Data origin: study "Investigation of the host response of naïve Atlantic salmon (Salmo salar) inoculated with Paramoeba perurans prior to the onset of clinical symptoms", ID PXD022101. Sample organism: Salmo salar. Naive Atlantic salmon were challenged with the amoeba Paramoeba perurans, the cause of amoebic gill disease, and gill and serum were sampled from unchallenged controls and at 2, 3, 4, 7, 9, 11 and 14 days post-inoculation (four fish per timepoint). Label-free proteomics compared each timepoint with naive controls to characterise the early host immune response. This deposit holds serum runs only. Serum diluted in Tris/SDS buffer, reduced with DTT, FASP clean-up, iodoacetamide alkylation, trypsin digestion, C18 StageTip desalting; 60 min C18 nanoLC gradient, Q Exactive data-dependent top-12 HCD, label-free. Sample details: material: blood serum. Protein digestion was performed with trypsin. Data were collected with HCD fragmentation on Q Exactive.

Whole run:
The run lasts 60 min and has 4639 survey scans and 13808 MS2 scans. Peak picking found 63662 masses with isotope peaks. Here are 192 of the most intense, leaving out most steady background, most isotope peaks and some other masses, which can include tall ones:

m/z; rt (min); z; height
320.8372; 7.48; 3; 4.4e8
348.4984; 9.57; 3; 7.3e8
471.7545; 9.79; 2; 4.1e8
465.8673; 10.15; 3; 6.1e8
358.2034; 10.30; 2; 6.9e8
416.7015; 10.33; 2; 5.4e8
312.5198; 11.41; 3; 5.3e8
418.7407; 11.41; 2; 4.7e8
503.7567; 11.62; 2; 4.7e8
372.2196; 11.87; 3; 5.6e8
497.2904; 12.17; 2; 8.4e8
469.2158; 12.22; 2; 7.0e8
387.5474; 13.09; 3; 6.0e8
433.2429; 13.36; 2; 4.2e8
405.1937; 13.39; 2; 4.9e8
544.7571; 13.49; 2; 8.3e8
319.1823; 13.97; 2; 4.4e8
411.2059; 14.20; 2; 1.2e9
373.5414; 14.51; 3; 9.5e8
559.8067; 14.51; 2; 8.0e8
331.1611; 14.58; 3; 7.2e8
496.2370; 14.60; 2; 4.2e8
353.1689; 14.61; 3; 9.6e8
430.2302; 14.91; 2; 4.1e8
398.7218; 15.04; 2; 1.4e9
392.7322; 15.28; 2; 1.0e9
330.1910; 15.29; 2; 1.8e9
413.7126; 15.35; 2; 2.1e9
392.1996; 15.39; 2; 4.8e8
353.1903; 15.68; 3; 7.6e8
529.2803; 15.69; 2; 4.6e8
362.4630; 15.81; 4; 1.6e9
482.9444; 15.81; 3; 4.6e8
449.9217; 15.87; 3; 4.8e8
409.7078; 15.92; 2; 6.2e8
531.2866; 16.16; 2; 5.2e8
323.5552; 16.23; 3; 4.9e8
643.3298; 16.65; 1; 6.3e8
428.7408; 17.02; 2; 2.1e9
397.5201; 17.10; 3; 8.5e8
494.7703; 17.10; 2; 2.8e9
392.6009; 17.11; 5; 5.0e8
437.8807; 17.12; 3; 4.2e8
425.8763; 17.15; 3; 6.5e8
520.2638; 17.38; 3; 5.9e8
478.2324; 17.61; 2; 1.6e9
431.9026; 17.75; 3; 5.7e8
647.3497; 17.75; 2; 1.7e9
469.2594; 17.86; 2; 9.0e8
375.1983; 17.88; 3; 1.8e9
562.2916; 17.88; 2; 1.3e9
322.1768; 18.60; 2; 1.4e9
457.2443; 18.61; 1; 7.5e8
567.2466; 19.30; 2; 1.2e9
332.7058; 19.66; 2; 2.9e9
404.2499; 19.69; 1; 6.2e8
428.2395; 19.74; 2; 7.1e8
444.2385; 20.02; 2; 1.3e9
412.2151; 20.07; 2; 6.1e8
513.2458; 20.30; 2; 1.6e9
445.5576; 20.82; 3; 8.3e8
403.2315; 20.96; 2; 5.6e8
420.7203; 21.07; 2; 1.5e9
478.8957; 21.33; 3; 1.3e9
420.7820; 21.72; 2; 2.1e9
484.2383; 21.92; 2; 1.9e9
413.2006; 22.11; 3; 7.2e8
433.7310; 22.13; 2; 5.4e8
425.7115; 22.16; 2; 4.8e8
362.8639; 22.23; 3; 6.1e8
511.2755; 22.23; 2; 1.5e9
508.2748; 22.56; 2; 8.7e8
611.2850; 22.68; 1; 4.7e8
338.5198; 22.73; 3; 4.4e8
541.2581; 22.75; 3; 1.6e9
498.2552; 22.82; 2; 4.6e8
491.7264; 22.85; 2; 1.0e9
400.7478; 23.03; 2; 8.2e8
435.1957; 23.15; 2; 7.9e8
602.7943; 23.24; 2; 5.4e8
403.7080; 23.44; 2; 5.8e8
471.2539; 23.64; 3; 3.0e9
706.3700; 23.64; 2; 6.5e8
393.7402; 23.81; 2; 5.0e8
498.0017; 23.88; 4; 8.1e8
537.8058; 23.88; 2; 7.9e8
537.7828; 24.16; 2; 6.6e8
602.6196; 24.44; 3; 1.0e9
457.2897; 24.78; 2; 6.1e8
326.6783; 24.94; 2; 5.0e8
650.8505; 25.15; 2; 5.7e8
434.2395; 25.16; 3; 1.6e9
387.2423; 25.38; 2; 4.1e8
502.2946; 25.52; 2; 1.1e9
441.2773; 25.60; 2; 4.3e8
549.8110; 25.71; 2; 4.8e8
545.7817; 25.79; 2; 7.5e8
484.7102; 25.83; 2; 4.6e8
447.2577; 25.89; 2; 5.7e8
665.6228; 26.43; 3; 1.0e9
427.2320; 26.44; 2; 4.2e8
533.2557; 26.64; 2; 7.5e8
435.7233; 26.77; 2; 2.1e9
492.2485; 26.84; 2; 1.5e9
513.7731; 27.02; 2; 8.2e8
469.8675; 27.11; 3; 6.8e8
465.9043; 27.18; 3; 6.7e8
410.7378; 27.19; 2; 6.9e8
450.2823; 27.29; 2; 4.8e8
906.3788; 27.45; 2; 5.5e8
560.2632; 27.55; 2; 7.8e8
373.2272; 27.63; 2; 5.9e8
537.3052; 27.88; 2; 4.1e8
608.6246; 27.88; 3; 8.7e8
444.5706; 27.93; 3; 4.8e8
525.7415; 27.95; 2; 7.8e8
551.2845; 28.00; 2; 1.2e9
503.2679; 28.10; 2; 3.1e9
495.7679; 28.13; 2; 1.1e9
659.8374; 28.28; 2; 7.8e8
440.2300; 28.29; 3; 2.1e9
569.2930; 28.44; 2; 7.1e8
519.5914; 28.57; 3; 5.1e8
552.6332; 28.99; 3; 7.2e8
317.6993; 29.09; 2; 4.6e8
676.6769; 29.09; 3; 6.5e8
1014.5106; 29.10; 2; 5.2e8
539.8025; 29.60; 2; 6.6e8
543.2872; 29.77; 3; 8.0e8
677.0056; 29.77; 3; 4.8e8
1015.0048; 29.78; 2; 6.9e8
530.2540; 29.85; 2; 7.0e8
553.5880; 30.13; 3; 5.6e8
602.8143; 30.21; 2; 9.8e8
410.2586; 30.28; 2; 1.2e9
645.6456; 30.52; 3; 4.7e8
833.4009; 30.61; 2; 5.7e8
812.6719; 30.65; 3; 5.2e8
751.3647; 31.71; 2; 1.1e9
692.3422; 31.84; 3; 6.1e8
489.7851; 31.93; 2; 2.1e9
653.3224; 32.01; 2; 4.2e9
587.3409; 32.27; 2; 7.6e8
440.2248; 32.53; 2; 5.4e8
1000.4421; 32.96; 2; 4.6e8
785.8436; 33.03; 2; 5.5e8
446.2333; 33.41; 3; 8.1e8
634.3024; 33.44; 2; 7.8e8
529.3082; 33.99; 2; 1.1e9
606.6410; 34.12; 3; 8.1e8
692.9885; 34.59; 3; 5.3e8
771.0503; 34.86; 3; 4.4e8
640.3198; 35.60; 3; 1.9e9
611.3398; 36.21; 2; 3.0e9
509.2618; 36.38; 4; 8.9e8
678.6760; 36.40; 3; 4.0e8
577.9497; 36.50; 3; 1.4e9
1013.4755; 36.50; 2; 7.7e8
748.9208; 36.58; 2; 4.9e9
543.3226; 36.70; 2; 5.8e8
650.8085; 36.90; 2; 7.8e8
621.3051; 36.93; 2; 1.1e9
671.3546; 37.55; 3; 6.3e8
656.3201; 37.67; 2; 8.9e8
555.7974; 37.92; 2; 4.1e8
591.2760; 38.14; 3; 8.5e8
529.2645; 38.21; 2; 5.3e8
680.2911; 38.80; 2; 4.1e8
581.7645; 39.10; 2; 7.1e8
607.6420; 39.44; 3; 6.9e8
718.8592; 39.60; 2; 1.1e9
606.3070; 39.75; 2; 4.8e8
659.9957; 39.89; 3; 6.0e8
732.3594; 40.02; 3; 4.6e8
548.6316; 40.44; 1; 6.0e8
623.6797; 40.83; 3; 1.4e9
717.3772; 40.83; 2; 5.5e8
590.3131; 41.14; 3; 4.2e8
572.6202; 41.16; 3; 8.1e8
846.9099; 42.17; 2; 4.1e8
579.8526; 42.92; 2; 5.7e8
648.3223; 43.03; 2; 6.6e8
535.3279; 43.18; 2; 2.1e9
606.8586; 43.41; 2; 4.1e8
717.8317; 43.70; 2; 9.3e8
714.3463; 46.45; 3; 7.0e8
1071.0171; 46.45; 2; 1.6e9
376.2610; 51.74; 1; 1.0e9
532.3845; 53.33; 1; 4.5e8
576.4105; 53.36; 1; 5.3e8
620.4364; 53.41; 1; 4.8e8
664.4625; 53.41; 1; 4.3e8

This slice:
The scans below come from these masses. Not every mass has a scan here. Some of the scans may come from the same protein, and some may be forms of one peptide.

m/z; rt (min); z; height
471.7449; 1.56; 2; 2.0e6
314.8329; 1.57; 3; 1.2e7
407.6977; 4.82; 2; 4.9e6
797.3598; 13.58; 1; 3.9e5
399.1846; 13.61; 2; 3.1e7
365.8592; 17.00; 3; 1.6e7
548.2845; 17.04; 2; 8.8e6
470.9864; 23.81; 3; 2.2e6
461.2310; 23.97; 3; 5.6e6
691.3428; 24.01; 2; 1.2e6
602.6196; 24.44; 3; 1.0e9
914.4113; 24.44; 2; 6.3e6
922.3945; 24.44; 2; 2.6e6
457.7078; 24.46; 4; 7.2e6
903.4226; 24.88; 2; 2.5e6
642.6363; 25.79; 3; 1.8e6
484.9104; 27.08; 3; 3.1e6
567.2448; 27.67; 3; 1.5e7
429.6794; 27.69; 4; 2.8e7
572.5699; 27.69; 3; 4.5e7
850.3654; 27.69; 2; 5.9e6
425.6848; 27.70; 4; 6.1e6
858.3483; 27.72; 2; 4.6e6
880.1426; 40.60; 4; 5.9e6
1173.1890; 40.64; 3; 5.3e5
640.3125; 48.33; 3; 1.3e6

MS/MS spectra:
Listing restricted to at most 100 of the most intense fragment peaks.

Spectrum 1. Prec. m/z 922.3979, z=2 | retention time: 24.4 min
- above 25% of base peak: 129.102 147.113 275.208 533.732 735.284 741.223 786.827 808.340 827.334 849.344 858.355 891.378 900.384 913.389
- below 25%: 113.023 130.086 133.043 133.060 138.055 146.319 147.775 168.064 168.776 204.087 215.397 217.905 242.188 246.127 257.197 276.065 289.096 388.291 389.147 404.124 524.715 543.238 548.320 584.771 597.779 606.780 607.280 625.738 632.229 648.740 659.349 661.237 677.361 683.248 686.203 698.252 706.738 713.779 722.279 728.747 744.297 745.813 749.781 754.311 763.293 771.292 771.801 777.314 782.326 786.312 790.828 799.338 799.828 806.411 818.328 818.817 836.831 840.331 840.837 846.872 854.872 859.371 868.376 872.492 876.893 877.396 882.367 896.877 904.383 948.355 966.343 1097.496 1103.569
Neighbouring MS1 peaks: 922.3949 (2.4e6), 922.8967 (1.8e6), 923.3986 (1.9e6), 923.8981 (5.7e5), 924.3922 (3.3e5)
What each peak is: none made
Best hit: none found

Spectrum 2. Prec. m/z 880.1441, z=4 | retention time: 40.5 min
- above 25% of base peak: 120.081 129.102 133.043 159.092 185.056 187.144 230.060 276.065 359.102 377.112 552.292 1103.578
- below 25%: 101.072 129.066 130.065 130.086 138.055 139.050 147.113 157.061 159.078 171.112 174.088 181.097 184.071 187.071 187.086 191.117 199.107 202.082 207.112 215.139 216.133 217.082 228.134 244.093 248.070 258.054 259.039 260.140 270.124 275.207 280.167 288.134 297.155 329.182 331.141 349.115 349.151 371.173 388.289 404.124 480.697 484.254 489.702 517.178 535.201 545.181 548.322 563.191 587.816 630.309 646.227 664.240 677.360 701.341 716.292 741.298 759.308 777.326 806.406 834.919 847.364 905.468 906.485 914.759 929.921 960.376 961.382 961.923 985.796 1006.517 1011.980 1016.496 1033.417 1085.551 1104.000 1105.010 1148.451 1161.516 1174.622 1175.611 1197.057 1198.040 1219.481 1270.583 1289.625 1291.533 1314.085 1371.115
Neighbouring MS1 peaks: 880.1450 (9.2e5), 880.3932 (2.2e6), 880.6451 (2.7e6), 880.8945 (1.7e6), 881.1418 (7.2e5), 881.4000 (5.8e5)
What each peak is:
imm(Q)	101.072
imm(F)	120.081
y1-H2O+	129.102
y1-NH3+	130.086
a1+	133.043
y1+	147.113
internal-AD-CO	159.078
imm(W)	159.092
internal-PT-CO	171.112
internal-NS-CO	174.088
internal-PT-H2O	181.097
internal-NS-H2O	184.071
internal-AD	187.071
internal-TI-CO	187.144
internal-PT	199.107
internal-NS	202.082
internal-TI	215.139
internal-SK	216.133
internal-DT	217.082
internal-IN	228.134
internal-QD	244.093
a2+	248.070
b2-H2O+	258.054
internal-TW-CO	260.140
internal-TW-H2O	270.124
y2+	275.207
b2+	276.065
internal-TW	288.134
internal-TIN	329.182
internal-NSF-H2O	331.141
a3+	349.115
internal-NSF	349.151
b3-H2O+	359.102
b3+	377.112
y3+	388.289
internal-DC[Carbamidomethyl]Q	404.124
b4-H2O+	545.181
y4+	548.322
y9++	552.292
b4+	563.191
y10++	587.816
b5-H2O+	646.227
b5+	664.240
y5+	677.360
internal-PTVEEC[Carbamidomethyl]	716.292
b6-H2O+	759.308
b6+	777.326
y6+	806.406
y7+	905.468
b8-H2O+	960.376
b8-NH3+	961.382
b17-H2O++	961.923
y26+++	985.796
y8+	1006.517
y9-H2O+	1085.551
y9+	1103.578
y19++	1104.000
y20++	1161.516
y10+	1174.622
y21++	1197.057
y22++	1270.583
y11+	1289.625
y23++	1314.085
y24++	1371.115
Best hit: C[Carbamidomethyl]DTWTINSFADGESKIDC[Carbamidomethyl]QDAPTVEEC[Carbamidomethyl]IKK
Confidence: 99%

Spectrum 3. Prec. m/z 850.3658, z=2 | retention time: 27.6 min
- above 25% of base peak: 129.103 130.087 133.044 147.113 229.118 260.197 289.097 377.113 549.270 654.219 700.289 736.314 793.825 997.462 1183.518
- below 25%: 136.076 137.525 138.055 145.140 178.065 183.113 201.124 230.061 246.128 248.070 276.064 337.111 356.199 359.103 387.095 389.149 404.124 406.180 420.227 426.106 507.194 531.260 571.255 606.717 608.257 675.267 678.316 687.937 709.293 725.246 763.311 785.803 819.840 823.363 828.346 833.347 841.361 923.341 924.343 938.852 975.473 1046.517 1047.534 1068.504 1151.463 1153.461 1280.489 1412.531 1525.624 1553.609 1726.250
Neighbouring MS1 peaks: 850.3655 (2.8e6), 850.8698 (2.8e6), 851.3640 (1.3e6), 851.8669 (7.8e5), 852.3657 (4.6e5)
What each peak is:
y1-H2O+	129.103
y1-NH3+	130.087
imm(C(cam))	133.044
y1+	147.113
a2+	201.124
b2+	229.118
internal-DC[Carbamidomethyl]-CO	248.070
y2+	260.197
internal-DC[Carbamidomethyl]	276.064
internal-C[Carbamidomethyl]Q	289.097
internal-QD[Cation:Na]A	337.111
b3+	389.149
internal-DC[Carbamidomethyl]Q	404.124
y3+	420.227
internal-C[Carbamidomethyl]QD[Cation:Na]	426.106
y4-H2O+	531.260
y4+	549.270
b5+	654.219
y5+	678.316
b6+	725.246
y12++	736.314
y13++	793.825
precursor-H2O++	841.361
b8+	923.341
b8+ 13C	924.343
y8+	975.473
y9+	1046.517
b10+	1151.463
y10+	1183.518
b11+	1280.489
a13+	1525.624
b13+	1553.609
Best hit: IDC[Carbamidomethyl]QDAPTVEEC[Carbamidomethyl]IK plus a sodium ion in place of a proton (+21.982 Da), site not determined
Confidence: 90%

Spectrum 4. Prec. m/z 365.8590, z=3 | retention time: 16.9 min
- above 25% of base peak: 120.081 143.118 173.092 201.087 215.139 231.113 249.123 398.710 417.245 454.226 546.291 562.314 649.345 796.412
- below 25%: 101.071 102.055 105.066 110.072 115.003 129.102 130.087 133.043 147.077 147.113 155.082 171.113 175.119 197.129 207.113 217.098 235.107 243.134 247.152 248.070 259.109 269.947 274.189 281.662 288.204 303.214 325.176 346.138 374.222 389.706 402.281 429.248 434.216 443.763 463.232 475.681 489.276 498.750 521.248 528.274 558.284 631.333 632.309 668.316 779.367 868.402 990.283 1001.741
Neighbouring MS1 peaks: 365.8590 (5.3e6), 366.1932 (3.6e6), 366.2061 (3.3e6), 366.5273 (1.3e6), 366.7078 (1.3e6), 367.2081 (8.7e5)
What each peak is:
imm(E)	102.055
imm(F)	120.081
y1-H2O+	129.102
y1-NH3+	130.087
imm(C(cam))	133.043
a2+	143.118
y1+	147.113
b2+	171.113
internal-AE-CO	173.092
internal-AE	201.087
internal-FS-CO	207.113
internal-FS-H2O	217.098
internal-FS	235.107
internal-SC[Carbamidomethyl]	248.070
y4++	281.662
y2+	303.214
y5++	325.176
y6-H2O++	389.706
y6++	398.710
y3+	402.281
y7-H2O++	454.226
y7++	463.232
y8++	498.750
y4+	562.314
y5-H2O+	631.333
y5+	649.345
y6+	796.412
Best hit: VAEFSC[Carbamidomethyl]VRK
Confidence: 99%

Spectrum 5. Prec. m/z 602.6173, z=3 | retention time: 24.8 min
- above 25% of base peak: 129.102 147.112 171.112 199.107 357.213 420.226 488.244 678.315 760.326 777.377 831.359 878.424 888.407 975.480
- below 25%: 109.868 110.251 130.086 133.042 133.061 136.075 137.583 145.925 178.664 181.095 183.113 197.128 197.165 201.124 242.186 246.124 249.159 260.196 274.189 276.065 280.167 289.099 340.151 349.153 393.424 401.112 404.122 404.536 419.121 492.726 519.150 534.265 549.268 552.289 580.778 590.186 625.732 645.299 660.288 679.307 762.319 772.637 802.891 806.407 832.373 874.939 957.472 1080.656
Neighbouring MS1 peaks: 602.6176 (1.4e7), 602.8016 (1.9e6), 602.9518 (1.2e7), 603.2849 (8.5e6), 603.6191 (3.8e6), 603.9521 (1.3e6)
Compared with scan 3, this peptide measures about 106.11 Da heavier. Shared peaks include that scan's y1+, y2+, y3+, y4+, y5+ and y8+. Moved by the same mass: that scan's b5+ to 760.326 (b6+ here), b6+ to 831.359 (b7+ here).
What each peak is:
y1-H2O+	129.102
y1-NH3+	130.086
imm(C(cam))	133.042
y1+	147.112
internal-PT-CO	171.112
internal-PT-H2O	181.095
internal-TV-H2O	183.113
internal-PT	199.107
internal-TV	201.124
b2+	242.186
y2+	260.196
internal-DC[Carbamidomethyl]	276.065
b3+	357.213
internal-EEC[Carbamidomethyl]-H2O	401.112
internal-DC[Carbamidomethyl]Q	404.122
internal-EEC[Carbamidomethyl]	419.121
y3+	420.226
y8++	488.244
internal-DC[Carbamidomethyl]QD	519.150
y4+	549.268
b5+	645.299
y5+	678.315
b6+	760.326
y6+	777.377
b7+	831.359
y7+	878.424
y8-H2O+	957.472
y8+	975.480
Best hit: KIDC[Carbamidomethyl]QDAPTVEEC[Carbamidomethyl]IK
Confidence: 99%

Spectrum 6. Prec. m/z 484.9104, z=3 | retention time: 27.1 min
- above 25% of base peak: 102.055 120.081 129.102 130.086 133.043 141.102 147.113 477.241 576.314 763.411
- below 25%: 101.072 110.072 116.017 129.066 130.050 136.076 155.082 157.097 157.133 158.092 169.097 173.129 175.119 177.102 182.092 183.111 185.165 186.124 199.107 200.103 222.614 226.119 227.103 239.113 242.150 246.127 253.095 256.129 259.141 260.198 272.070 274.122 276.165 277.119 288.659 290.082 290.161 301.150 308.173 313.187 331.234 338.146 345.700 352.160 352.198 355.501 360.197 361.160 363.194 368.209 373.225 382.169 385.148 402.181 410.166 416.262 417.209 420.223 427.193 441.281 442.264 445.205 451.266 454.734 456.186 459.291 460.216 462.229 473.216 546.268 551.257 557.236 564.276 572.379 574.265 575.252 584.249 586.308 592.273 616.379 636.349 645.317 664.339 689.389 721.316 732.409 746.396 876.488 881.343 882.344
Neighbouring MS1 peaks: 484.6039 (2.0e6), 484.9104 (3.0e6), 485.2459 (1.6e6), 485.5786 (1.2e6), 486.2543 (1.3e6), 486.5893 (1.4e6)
What each peak is:
imm(Q)	101.072
imm(E)	102.055
imm(F)	120.081
y1-H2O+	129.102
y1-NH3+	130.086
imm(C(cam))	133.043
y1+	147.113
y2+	260.198
b2+	301.150
internal-IQA	313.187
y3+	331.234
b6-H2O++	352.160
b6++	361.160
internal-C[Carbamidomethyl]IQ	402.181
a4+	417.209
b4-H2O+	427.193
y4-H2O+	441.281
y4-NH3+	442.264
b4+	445.205
y4+	459.291
internal-C[Carbamidomethyl]IQA	473.216
a5+	564.276
y5+	572.379
b5-H2O+	574.265
b5-NH3+	575.252
b5+	592.273
b6+	721.316
y6+	732.409
b7+	881.343
b7+ 13C	882.344
Best hit: K[Carbamidomethyl]DGSFEC[Carbamidomethyl]IQAIK
Confidence: 55%
Competing matches: [Carbamidomethyl]-KDGSFEC[Carbamidomethyl]IQAIK (20%); anything else (25%)
The site of the modification is ambiguous.

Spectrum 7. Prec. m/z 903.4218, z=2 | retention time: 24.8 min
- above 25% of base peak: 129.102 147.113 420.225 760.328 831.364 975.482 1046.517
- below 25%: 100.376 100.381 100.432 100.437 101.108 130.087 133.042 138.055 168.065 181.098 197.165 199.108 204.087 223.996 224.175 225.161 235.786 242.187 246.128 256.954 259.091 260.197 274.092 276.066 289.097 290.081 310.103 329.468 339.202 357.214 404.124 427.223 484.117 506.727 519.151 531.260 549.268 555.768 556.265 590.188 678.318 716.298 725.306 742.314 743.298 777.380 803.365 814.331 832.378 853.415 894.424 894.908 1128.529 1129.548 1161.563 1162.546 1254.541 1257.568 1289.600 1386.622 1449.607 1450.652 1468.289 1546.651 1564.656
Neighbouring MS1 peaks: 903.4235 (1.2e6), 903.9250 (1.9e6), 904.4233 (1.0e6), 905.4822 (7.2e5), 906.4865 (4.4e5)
The same neutral mass as scan 5, at another charge and at about the same time. Recurring here: that scan's b7+, y1+, y2+, y3+, y4+, y5+, y6+ and y8+.
What each peak is:
a1+	101.108
y1-H2O+	129.102
y1-NH3+	130.087
imm(C(cam))	133.042
y1+	147.113
internal-PT-H2O	181.098
internal-PT	199.108
b2-H2O+	224.175
b2-NH3+	225.161
b2+	242.187
internal-EE	259.091
y2+	260.197
internal-DC[Carbamidomethyl]	276.066
internal-C[Carbamidomethyl]Q	289.097
internal-EC[Carbamidomethyl]	290.081
b3-H2O+	339.202
b3+	357.214
internal-DC[Carbamidomethyl]Q	404.124
y3+	420.225
b9-NH3++	506.727
internal-DC[Carbamidomethyl]QD	519.151
y4-H2O+	531.260
y4+	549.268
b10-H2O++	555.768
b10-NH3++	556.265
y5+	678.318
b6-H2O+	742.314
b6-NH3+	743.298
b6+	760.328
y6+	777.380
b7-NH3+	814.331
b7+	831.364
precursor-H2O++	894.424
precursor-NH3++	894.908
y8+	975.482
y9+	1046.517
b10+	1128.529
b11+	1257.568
y11+	1289.600
b12+	1386.622
b13+	1546.651
y13+	1564.656
Best hit: KIDC[Carbamidomethyl]QDAPTVEEC[Carbamidomethyl]IK
Confidence: 99%

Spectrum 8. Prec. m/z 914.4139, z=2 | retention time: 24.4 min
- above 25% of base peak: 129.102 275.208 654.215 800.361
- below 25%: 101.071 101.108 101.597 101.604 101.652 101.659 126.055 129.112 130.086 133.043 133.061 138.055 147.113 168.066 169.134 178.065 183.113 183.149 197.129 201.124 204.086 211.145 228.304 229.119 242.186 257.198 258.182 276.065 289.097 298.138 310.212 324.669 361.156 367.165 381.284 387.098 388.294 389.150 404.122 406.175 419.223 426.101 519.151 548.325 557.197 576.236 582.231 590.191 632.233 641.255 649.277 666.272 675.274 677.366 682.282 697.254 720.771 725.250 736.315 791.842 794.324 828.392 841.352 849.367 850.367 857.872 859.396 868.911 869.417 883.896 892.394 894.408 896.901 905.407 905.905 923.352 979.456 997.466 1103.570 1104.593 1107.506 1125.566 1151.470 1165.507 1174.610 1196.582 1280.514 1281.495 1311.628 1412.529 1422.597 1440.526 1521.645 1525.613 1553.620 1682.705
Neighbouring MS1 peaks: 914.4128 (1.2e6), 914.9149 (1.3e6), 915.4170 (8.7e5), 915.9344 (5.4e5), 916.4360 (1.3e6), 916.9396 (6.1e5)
Relative to scan 3, this peptide measures about 128.10 Da heavier. Shared peaks include that scan's b3+, b5+, b6+, b8+, b10+, b11+, b13+ and y1+. Moved by the same mass: that scan's y2+ to 388.294 (y3+ here), y3+ to 548.325 (y4+ here), y4+ to 677.366 (y5+ here), y8+ to 1103.570 (y9+ here), y9+ to 1174.610 (y10+ here).
What each peak is:
imm(Q)	101.071
imm(K)	101.108
y1-H2O+	129.102
y1-NH3+	130.086
imm(C(cam))	133.043
y1+	147.113
a2+	201.124
b2+	229.119
y2-H2O+	257.198
y2-NH3+	258.182
y2+	275.208
a3+	361.156
y3+	388.294
b3+	389.150
internal-DC[Carbamidomethyl]Q	404.122
y4+	548.325
b5+	654.215
y5+	677.366
a6+	697.254
b6+	725.250
y13-NH3++	791.842
y13++	800.361
b14++	841.352
y14-NH3++	849.367
y14++	857.872
precursor-H2O++	905.407
precursor-NH3++	905.905
b8+	923.352
y9+	1103.570
b10+	1151.470
y10+	1174.610
b11+	1280.514
y11+	1311.628
b12+	1440.526
b13+	1553.620
Best hit: IDC[Carbamidomethyl]QDAPTVEEC[Carbamidomethyl]IKK and a sodium ion in place of a proton (+21.982 Da), position not fixed by the fragments
Confidence: 90%

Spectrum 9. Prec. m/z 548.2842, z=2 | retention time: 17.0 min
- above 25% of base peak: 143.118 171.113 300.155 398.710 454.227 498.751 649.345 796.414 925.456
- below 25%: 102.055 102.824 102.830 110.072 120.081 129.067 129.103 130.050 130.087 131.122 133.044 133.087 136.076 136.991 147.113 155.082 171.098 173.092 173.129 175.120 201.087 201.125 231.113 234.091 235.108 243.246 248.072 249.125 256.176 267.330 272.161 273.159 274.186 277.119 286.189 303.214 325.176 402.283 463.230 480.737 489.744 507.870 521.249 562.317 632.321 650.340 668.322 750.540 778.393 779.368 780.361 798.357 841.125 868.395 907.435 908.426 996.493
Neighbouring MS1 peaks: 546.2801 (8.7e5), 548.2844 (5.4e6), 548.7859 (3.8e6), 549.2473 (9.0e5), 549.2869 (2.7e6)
The same neutral mass as scan 4, at another charge and at about the same time. The peaks in common include scan 4's y3+, y4+, y5+, y5++, y6+, y6++, y7++ and y8++.
What each peak is:
imm(E)	102.055
imm(F)	120.081
y1-H2O+	129.103
y1-NH3+	130.087
imm(C(cam))	133.044
a2+	143.118
y1+	147.113
b2+	171.113
internal-AE-CO	173.092
internal-AE	201.087
internal-FS	235.108
internal-SC[Carbamidomethyl]	248.072
internal-EF-CO	249.125
internal-VR	256.176
a3+	272.161
internal-EF	277.119
y2-NH3+	286.189
b3+	300.155
y2+	303.214
y5++	325.176
y6++	398.710
y3+	402.283
y7-H2O++	454.227
y7++	463.230
y8-H2O++	489.744
y8++	498.751
y4+	562.317
y5-NH3+	632.321
y5+	649.345
y6+	796.414
y7-NH3+	908.426
y7+	925.456
y8+	996.493
Best hit: VAEFSC[Carbamidomethyl]VRK
Confidence: 99%

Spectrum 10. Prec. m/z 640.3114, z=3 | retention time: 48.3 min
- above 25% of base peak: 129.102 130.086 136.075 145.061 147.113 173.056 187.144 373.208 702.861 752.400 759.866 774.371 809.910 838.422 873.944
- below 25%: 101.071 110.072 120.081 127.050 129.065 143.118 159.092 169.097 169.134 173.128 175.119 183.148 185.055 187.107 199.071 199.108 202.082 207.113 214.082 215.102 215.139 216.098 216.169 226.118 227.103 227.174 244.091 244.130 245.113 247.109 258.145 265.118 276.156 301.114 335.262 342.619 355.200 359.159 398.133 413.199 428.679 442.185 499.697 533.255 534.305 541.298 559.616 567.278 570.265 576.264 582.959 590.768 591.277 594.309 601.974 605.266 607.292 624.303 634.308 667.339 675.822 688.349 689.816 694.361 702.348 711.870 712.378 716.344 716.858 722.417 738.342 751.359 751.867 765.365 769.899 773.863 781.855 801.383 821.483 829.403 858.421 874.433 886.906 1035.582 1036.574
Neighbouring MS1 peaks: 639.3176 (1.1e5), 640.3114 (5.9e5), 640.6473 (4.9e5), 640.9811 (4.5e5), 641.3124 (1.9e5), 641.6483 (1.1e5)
What each peak is: none made
Best hit: no reliable match

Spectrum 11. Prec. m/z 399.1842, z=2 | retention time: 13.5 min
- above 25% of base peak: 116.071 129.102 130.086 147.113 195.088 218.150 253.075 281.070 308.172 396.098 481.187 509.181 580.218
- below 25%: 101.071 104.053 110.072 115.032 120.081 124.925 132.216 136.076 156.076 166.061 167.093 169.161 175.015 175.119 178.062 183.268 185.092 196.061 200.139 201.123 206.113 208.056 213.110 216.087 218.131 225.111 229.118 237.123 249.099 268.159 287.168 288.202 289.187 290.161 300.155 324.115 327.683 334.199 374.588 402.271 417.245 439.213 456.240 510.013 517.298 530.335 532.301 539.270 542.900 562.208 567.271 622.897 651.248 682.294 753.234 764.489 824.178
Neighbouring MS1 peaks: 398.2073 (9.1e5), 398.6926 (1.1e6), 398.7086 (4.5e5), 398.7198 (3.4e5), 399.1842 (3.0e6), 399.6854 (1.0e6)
What each peak is:
imm(H)	110.072
y1-H2O+	129.102
y1-NH3+	130.086
y1+	147.113
y2-H2O+	200.139
y2-NH3+	201.123
y2+	218.150
internal-DL	229.118
a2+	253.075
b2+	281.070
y3+	289.187
internal-DLA	300.155
y6++	327.683
b3+	396.098
y4+	402.271
a4+	481.187
b4+	509.181
y5+	517.298
b5-H2O+	562.208
b5+	580.218
Best hit: C[Pyro-carbamidomethyl]HDLAAK
Confidence: 90%

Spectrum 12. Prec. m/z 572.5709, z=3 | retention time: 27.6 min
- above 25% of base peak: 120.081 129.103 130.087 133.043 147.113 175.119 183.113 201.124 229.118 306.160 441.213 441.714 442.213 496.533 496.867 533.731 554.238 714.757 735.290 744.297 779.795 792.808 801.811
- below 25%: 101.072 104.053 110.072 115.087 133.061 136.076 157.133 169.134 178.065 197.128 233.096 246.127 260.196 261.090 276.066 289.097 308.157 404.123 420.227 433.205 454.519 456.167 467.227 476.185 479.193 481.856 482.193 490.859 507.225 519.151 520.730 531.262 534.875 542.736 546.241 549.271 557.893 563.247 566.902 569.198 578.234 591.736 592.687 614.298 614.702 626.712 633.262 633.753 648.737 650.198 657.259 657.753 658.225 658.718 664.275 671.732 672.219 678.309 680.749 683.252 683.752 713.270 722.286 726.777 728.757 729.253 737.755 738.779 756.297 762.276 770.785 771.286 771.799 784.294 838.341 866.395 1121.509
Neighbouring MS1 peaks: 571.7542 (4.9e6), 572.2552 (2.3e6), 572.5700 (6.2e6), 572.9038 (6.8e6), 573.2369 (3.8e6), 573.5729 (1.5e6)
Against scan 3, the neutral mass is about 15.97 Da heavier. Shared peaks include that scan's b2+, y1+, y2+, y3+ and y4+. Moved by the same mass, divided by the ion's charge: that scan's y12++ to 744.297, y13++ to 801.811.
What each peak is:
imm(Q)	101.072
y1-H2O+	129.103
y1-NH3+	130.087
imm(C(cam))	133.043
y1+	147.113
a2+	201.124
b2+	229.118
y2+	260.196
internal-DC[Carbamidomethyl]Q	404.123
y3+	420.227
y12+++	496.533
y12+++ 13C	496.867
y8++	507.225
internal-DC[Carbamidomethyl]QD	519.151
y4-H2O+	531.262
y9-H2O++	533.731
y13+++	534.875
y9++	542.736
y4+	549.271
precursor-NH3+++	566.902
y10-NH3++	591.736
y11++	664.275
y12-H2O++	735.290
y12++	744.297
y13-H2O++	792.808
y13++	801.811
Best hit: IDC[Carbamidomethyl]QDAPTVEEC[Carbamidomethyl]IK and a potassium ion in place of a proton (+37.956 Da), position not fixed by the fragments
Confidence: 90%

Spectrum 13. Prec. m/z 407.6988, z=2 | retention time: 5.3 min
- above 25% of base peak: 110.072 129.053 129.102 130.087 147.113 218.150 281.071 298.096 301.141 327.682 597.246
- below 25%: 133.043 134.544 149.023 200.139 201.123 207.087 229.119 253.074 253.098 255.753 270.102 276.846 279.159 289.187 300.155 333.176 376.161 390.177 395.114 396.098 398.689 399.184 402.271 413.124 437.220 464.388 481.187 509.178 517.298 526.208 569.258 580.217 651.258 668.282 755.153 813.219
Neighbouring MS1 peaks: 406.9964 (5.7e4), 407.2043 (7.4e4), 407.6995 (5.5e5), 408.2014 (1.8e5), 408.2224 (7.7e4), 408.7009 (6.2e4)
Against scan 11, the neutral mass is about 17.03 Da heavier. The peaks in common include that scan's y1+, y2+, y3+, y4+, y5+ and y6++. Shifted by that mass: that scan's b2+ to 298.096, b3+ to 413.124, b4+ to 526.208, b5+ to 597.246.
What each peak is:
imm(H)	110.072
y1-H2O+	129.102
y1-NH3+	130.087
a1+	133.043
y1+	147.113
y2-H2O+	200.139
y2-NH3+	201.123
y2+	218.150
internal-DL	229.119
a2+	270.102
y3+	289.187
b2+	298.096
internal-DLA	300.155
y6++	327.682
b3-H2O+	395.114
precursor-H2O++	398.689
precursor-NH3++	399.184
y4+	402.271
b3+	413.124
y5+	517.298
b4+	526.208
b5+	597.246
b6+	668.282
Best hit: C[Carbamidomethyl]HDLAAK
Confidence: 99%

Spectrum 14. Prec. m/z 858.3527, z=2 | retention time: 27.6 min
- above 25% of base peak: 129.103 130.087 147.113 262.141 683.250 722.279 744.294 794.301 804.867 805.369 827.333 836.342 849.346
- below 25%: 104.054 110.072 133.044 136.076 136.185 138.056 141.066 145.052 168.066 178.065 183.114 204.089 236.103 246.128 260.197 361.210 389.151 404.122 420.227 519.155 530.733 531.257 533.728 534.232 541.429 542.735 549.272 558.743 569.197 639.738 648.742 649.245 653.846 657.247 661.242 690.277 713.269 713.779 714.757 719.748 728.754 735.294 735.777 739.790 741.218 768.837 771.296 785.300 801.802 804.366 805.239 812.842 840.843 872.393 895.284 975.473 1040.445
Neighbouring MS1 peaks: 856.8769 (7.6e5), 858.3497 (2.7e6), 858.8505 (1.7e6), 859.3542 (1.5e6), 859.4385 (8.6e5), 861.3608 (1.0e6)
Same neutral mass as scan 12, in a different charge state and at about the same time. A modification may sit on another residue here, which would move the fragments between the two sites. Recurring here: that scan's y1+, y2+, y3+, y4+, y12++ and y13++.
What each peak is:
y1-H2O+	129.103
y1-NH3+	130.087
imm(C(cam))	133.044
y1+	147.113
y2+	260.197
b3+	389.151
internal-DC[Carbamidomethyl]Q	404.122
y3+	420.227
y4-H2O+	531.257
y4+	549.272
y12-H2O++	735.294
y12-NH3++	735.777
b6+	741.218
y12++	744.294
y13++	801.802
precursor-H2O++	849.346
y8+	975.473
Best hit: IDC[Carbamidomethyl]QDAPTVEEC[Carbamidomethyl]IK plus a potassium ion in place of a proton (+37.956 Da), site not determined
Confidence: 90%

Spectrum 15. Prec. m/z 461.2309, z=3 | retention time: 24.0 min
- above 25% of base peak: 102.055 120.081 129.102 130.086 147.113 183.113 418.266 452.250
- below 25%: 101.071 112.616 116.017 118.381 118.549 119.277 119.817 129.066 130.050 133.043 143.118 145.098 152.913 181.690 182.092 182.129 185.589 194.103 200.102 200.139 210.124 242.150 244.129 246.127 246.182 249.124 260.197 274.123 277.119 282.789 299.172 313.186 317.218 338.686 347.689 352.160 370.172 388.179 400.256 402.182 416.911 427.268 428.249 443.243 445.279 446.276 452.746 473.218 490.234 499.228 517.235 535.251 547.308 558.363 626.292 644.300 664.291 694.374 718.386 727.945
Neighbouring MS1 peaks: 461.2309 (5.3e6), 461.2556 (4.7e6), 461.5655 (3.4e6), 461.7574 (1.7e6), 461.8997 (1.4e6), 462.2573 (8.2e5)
What each peak is:
imm(Q)	101.071
imm(E)	102.055
imm(F)	120.081
y1-H2O+	129.102
y1-NH3+	130.086
imm(C(cam))	133.043
y1+	147.113
b4-H2O++	185.589
internal-QA	200.102
internal-IQ	242.150
b2+	244.129
internal-C[Carbamidomethyl]I-CO	246.127
y2+	246.182
internal-FE-CO	249.124
internal-C[Carbamidomethyl]I	274.123
internal-FE	277.119
internal-QAV	299.172
internal-IQA	313.186
y3+	317.218
b4-H2O+	370.172
b4+	388.179
internal-C[Carbamidomethyl]IQ	402.182
y4-H2O+	427.268
y4-NH3+	428.249
y4+	445.279
internal-C[Carbamidomethyl]IQA	473.218
b5-H2O+	517.235
b5+	535.251
y5+	558.363
b6+	664.291
y6+	718.386
Best hit: KDGSFEC[Carbamidomethyl]IQAVK
Confidence: 99%

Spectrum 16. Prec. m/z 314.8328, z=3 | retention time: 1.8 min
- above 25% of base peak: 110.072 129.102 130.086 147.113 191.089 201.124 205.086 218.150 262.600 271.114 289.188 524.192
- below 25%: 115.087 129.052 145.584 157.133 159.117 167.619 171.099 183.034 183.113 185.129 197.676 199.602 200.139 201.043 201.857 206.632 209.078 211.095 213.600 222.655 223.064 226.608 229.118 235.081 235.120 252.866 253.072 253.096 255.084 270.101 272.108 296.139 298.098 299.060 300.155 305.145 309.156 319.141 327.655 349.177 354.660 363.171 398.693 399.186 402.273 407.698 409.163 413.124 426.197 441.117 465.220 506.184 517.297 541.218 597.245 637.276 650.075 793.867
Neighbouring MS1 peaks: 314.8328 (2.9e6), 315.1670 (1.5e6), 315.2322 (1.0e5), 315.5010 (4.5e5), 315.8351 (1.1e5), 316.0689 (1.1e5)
Relative to scan 13, the neutral mass is about 128.09 Da heavier. Recurring here: scan 13's y1+, y2+, y3+, y4+ and y5+. Shifted by that mass: scan 13's b2+ to 426.197 (b3+ here), b3+ to 541.218 (b4+ here).
What each peak is:
imm(H)	110.072
y1-H2O+	129.102
y1-NH3+	130.086
y1+	147.113
internal-LA-CO	157.133
internal-LA	185.129
y2-H2O+	200.139
y2-NH3+	201.124
b3-NH3++	205.086
b3++	213.600
y2+	218.150
internal-DL	229.118
internal-HD	253.096
b4-NH3++	262.600
internal-C[Carbamidomethyl]H-CO	270.101
b4++	271.114
b2-NH3+	272.108
y3+	289.188
internal-C[Carbamidomethyl]H	298.098
internal-DLA	300.155
precursor-NH3+++	309.156
b5-NH3++	319.141
b5++	327.655
b6-NH3++	354.660
b6++	363.171
b7++	398.693
y7-NH3++	399.186
y4+	402.273
y7++	407.698
b3-NH3+	409.163
internal-C[Carbamidomethyl]HD	413.124
b3+	426.197
y5+	517.297
b4-NH3+	524.192
b4+	541.218
b5-NH3+	637.276
Best hit: KC[Carbamidomethyl]HDLAAK
Confidence: 99%

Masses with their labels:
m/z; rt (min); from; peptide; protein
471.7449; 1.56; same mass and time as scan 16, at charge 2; KC[Carbamidomethyl]HDLAAK; tf1 (or a close relative)
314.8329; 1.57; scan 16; KC[Carbamidomethyl]HDLAAK; tf1 (or a close relative)
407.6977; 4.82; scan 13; C[Carbamidomethyl]HDLAAK; tf1 (or a close relative)
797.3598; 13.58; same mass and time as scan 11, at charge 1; C[Pyro-carbamidomethyl]HDLAAK; tf1 (or a close relative)
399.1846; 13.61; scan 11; C[Pyro-carbamidomethyl]HDLAAK; tf1 (or a close relative)
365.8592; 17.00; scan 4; VAEFSC[Carbamidomethyl]VRK; tf1 (or a close relative)
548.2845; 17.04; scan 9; VAEFSC[Carbamidomethyl]VRK; tf1 (or a close relative)
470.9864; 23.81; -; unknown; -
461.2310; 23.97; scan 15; KDGSFEC[Carbamidomethyl]IQAVK; a variant or close relative of tf1
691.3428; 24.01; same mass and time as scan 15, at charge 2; KDGSFEC[Carbamidomethyl]IQAVK; a variant or close relative of tf1
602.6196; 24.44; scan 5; KIDC[Carbamidomethyl]QDAPTVEEC[Carbamidomethyl]IK; a variant or close relative of tf1
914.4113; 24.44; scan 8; IDC[Carbamidomethyl]QDAPTVEEC[Carbamidomethyl]IKK + a sodium ion in place of a proton (+21.982 Da) (site open); a variant or close relative of tf1
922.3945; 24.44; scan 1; unknown; -
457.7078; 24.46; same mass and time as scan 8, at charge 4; IDC[Carbamidomethyl]QDAPTVEEC[Carbamidomethyl]IKK and a sodium ion in place of a proton (+21.982 Da), position not fixed by the fragments; a variant or close relative of tf1
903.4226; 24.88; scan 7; KIDC[Carbamidomethyl]QDAPTVEEC[Carbamidomethyl]IK; a variant or close relative of tf1
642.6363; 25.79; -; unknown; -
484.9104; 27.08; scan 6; K[Carbamidomethyl]DGSFEC[Carbamidomethyl]IQAIK (uncertain); tf1 (or a close relative), if the peptide is right
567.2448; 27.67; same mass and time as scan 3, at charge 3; IDC[Carbamidomethyl]QDAPTVEEC[Carbamidomethyl]IK, carrying a sodium ion in place of a proton (+21.982 Da) at an undetermined site; a variant or close relative of tf1
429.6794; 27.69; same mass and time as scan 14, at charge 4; IDC[Carbamidomethyl]QDAPTVEEC[Carbamidomethyl]IK and a potassium ion in place of a proton (+37.956 Da), position not fixed by the fragments; a variant or close relative of tf1
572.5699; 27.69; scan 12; IDC[Carbamidomethyl]QDAPTVEEC[Carbamidomethyl]IK + a potassium ion in place of a proton (+37.956 Da) (site open); a variant or close relative of tf1
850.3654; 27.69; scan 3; IDC[Carbamidomethyl]QDAPTVEEC[Carbamidomethyl]IK with a sodium ion in place of a proton (+21.982 Da); the site is not settled; a variant or close relative of tf1
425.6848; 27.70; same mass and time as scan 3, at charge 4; IDC[Carbamidomethyl]QDAPTVEEC[Carbamidomethyl]IK, carrying a sodium ion in place of a proton (+21.982 Da) at an undetermined site; a variant or close relative of tf1
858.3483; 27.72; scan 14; IDC[Carbamidomethyl]QDAPTVEEC[Carbamidomethyl]IK with a potassium ion in place of a proton (+37.956 Da) (unlocalised); a variant or close relative of tf1
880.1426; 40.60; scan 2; C[Carbamidomethyl]DTWTINSFADGESKIDC[Carbamidomethyl]QDAPTVEEC[Carbamidomethyl]IKK; a variant or close relative of tf1
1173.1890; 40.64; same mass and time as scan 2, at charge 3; C[Carbamidomethyl]DTWTINSFADGESKIDC[Carbamidomethyl]QDAPTVEEC[Carbamidomethyl]IKK; a variant or close relative of tf1
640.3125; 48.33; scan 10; unknown; -

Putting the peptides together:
- Scans 2, 3, 4, 5, 7, 8, 9, 11, 12, 13, 14, 15 and 16: 8 peptides of Serotransferrin-1 (tf1, P80426) or of its close relatives. Scan 6 may belong here too.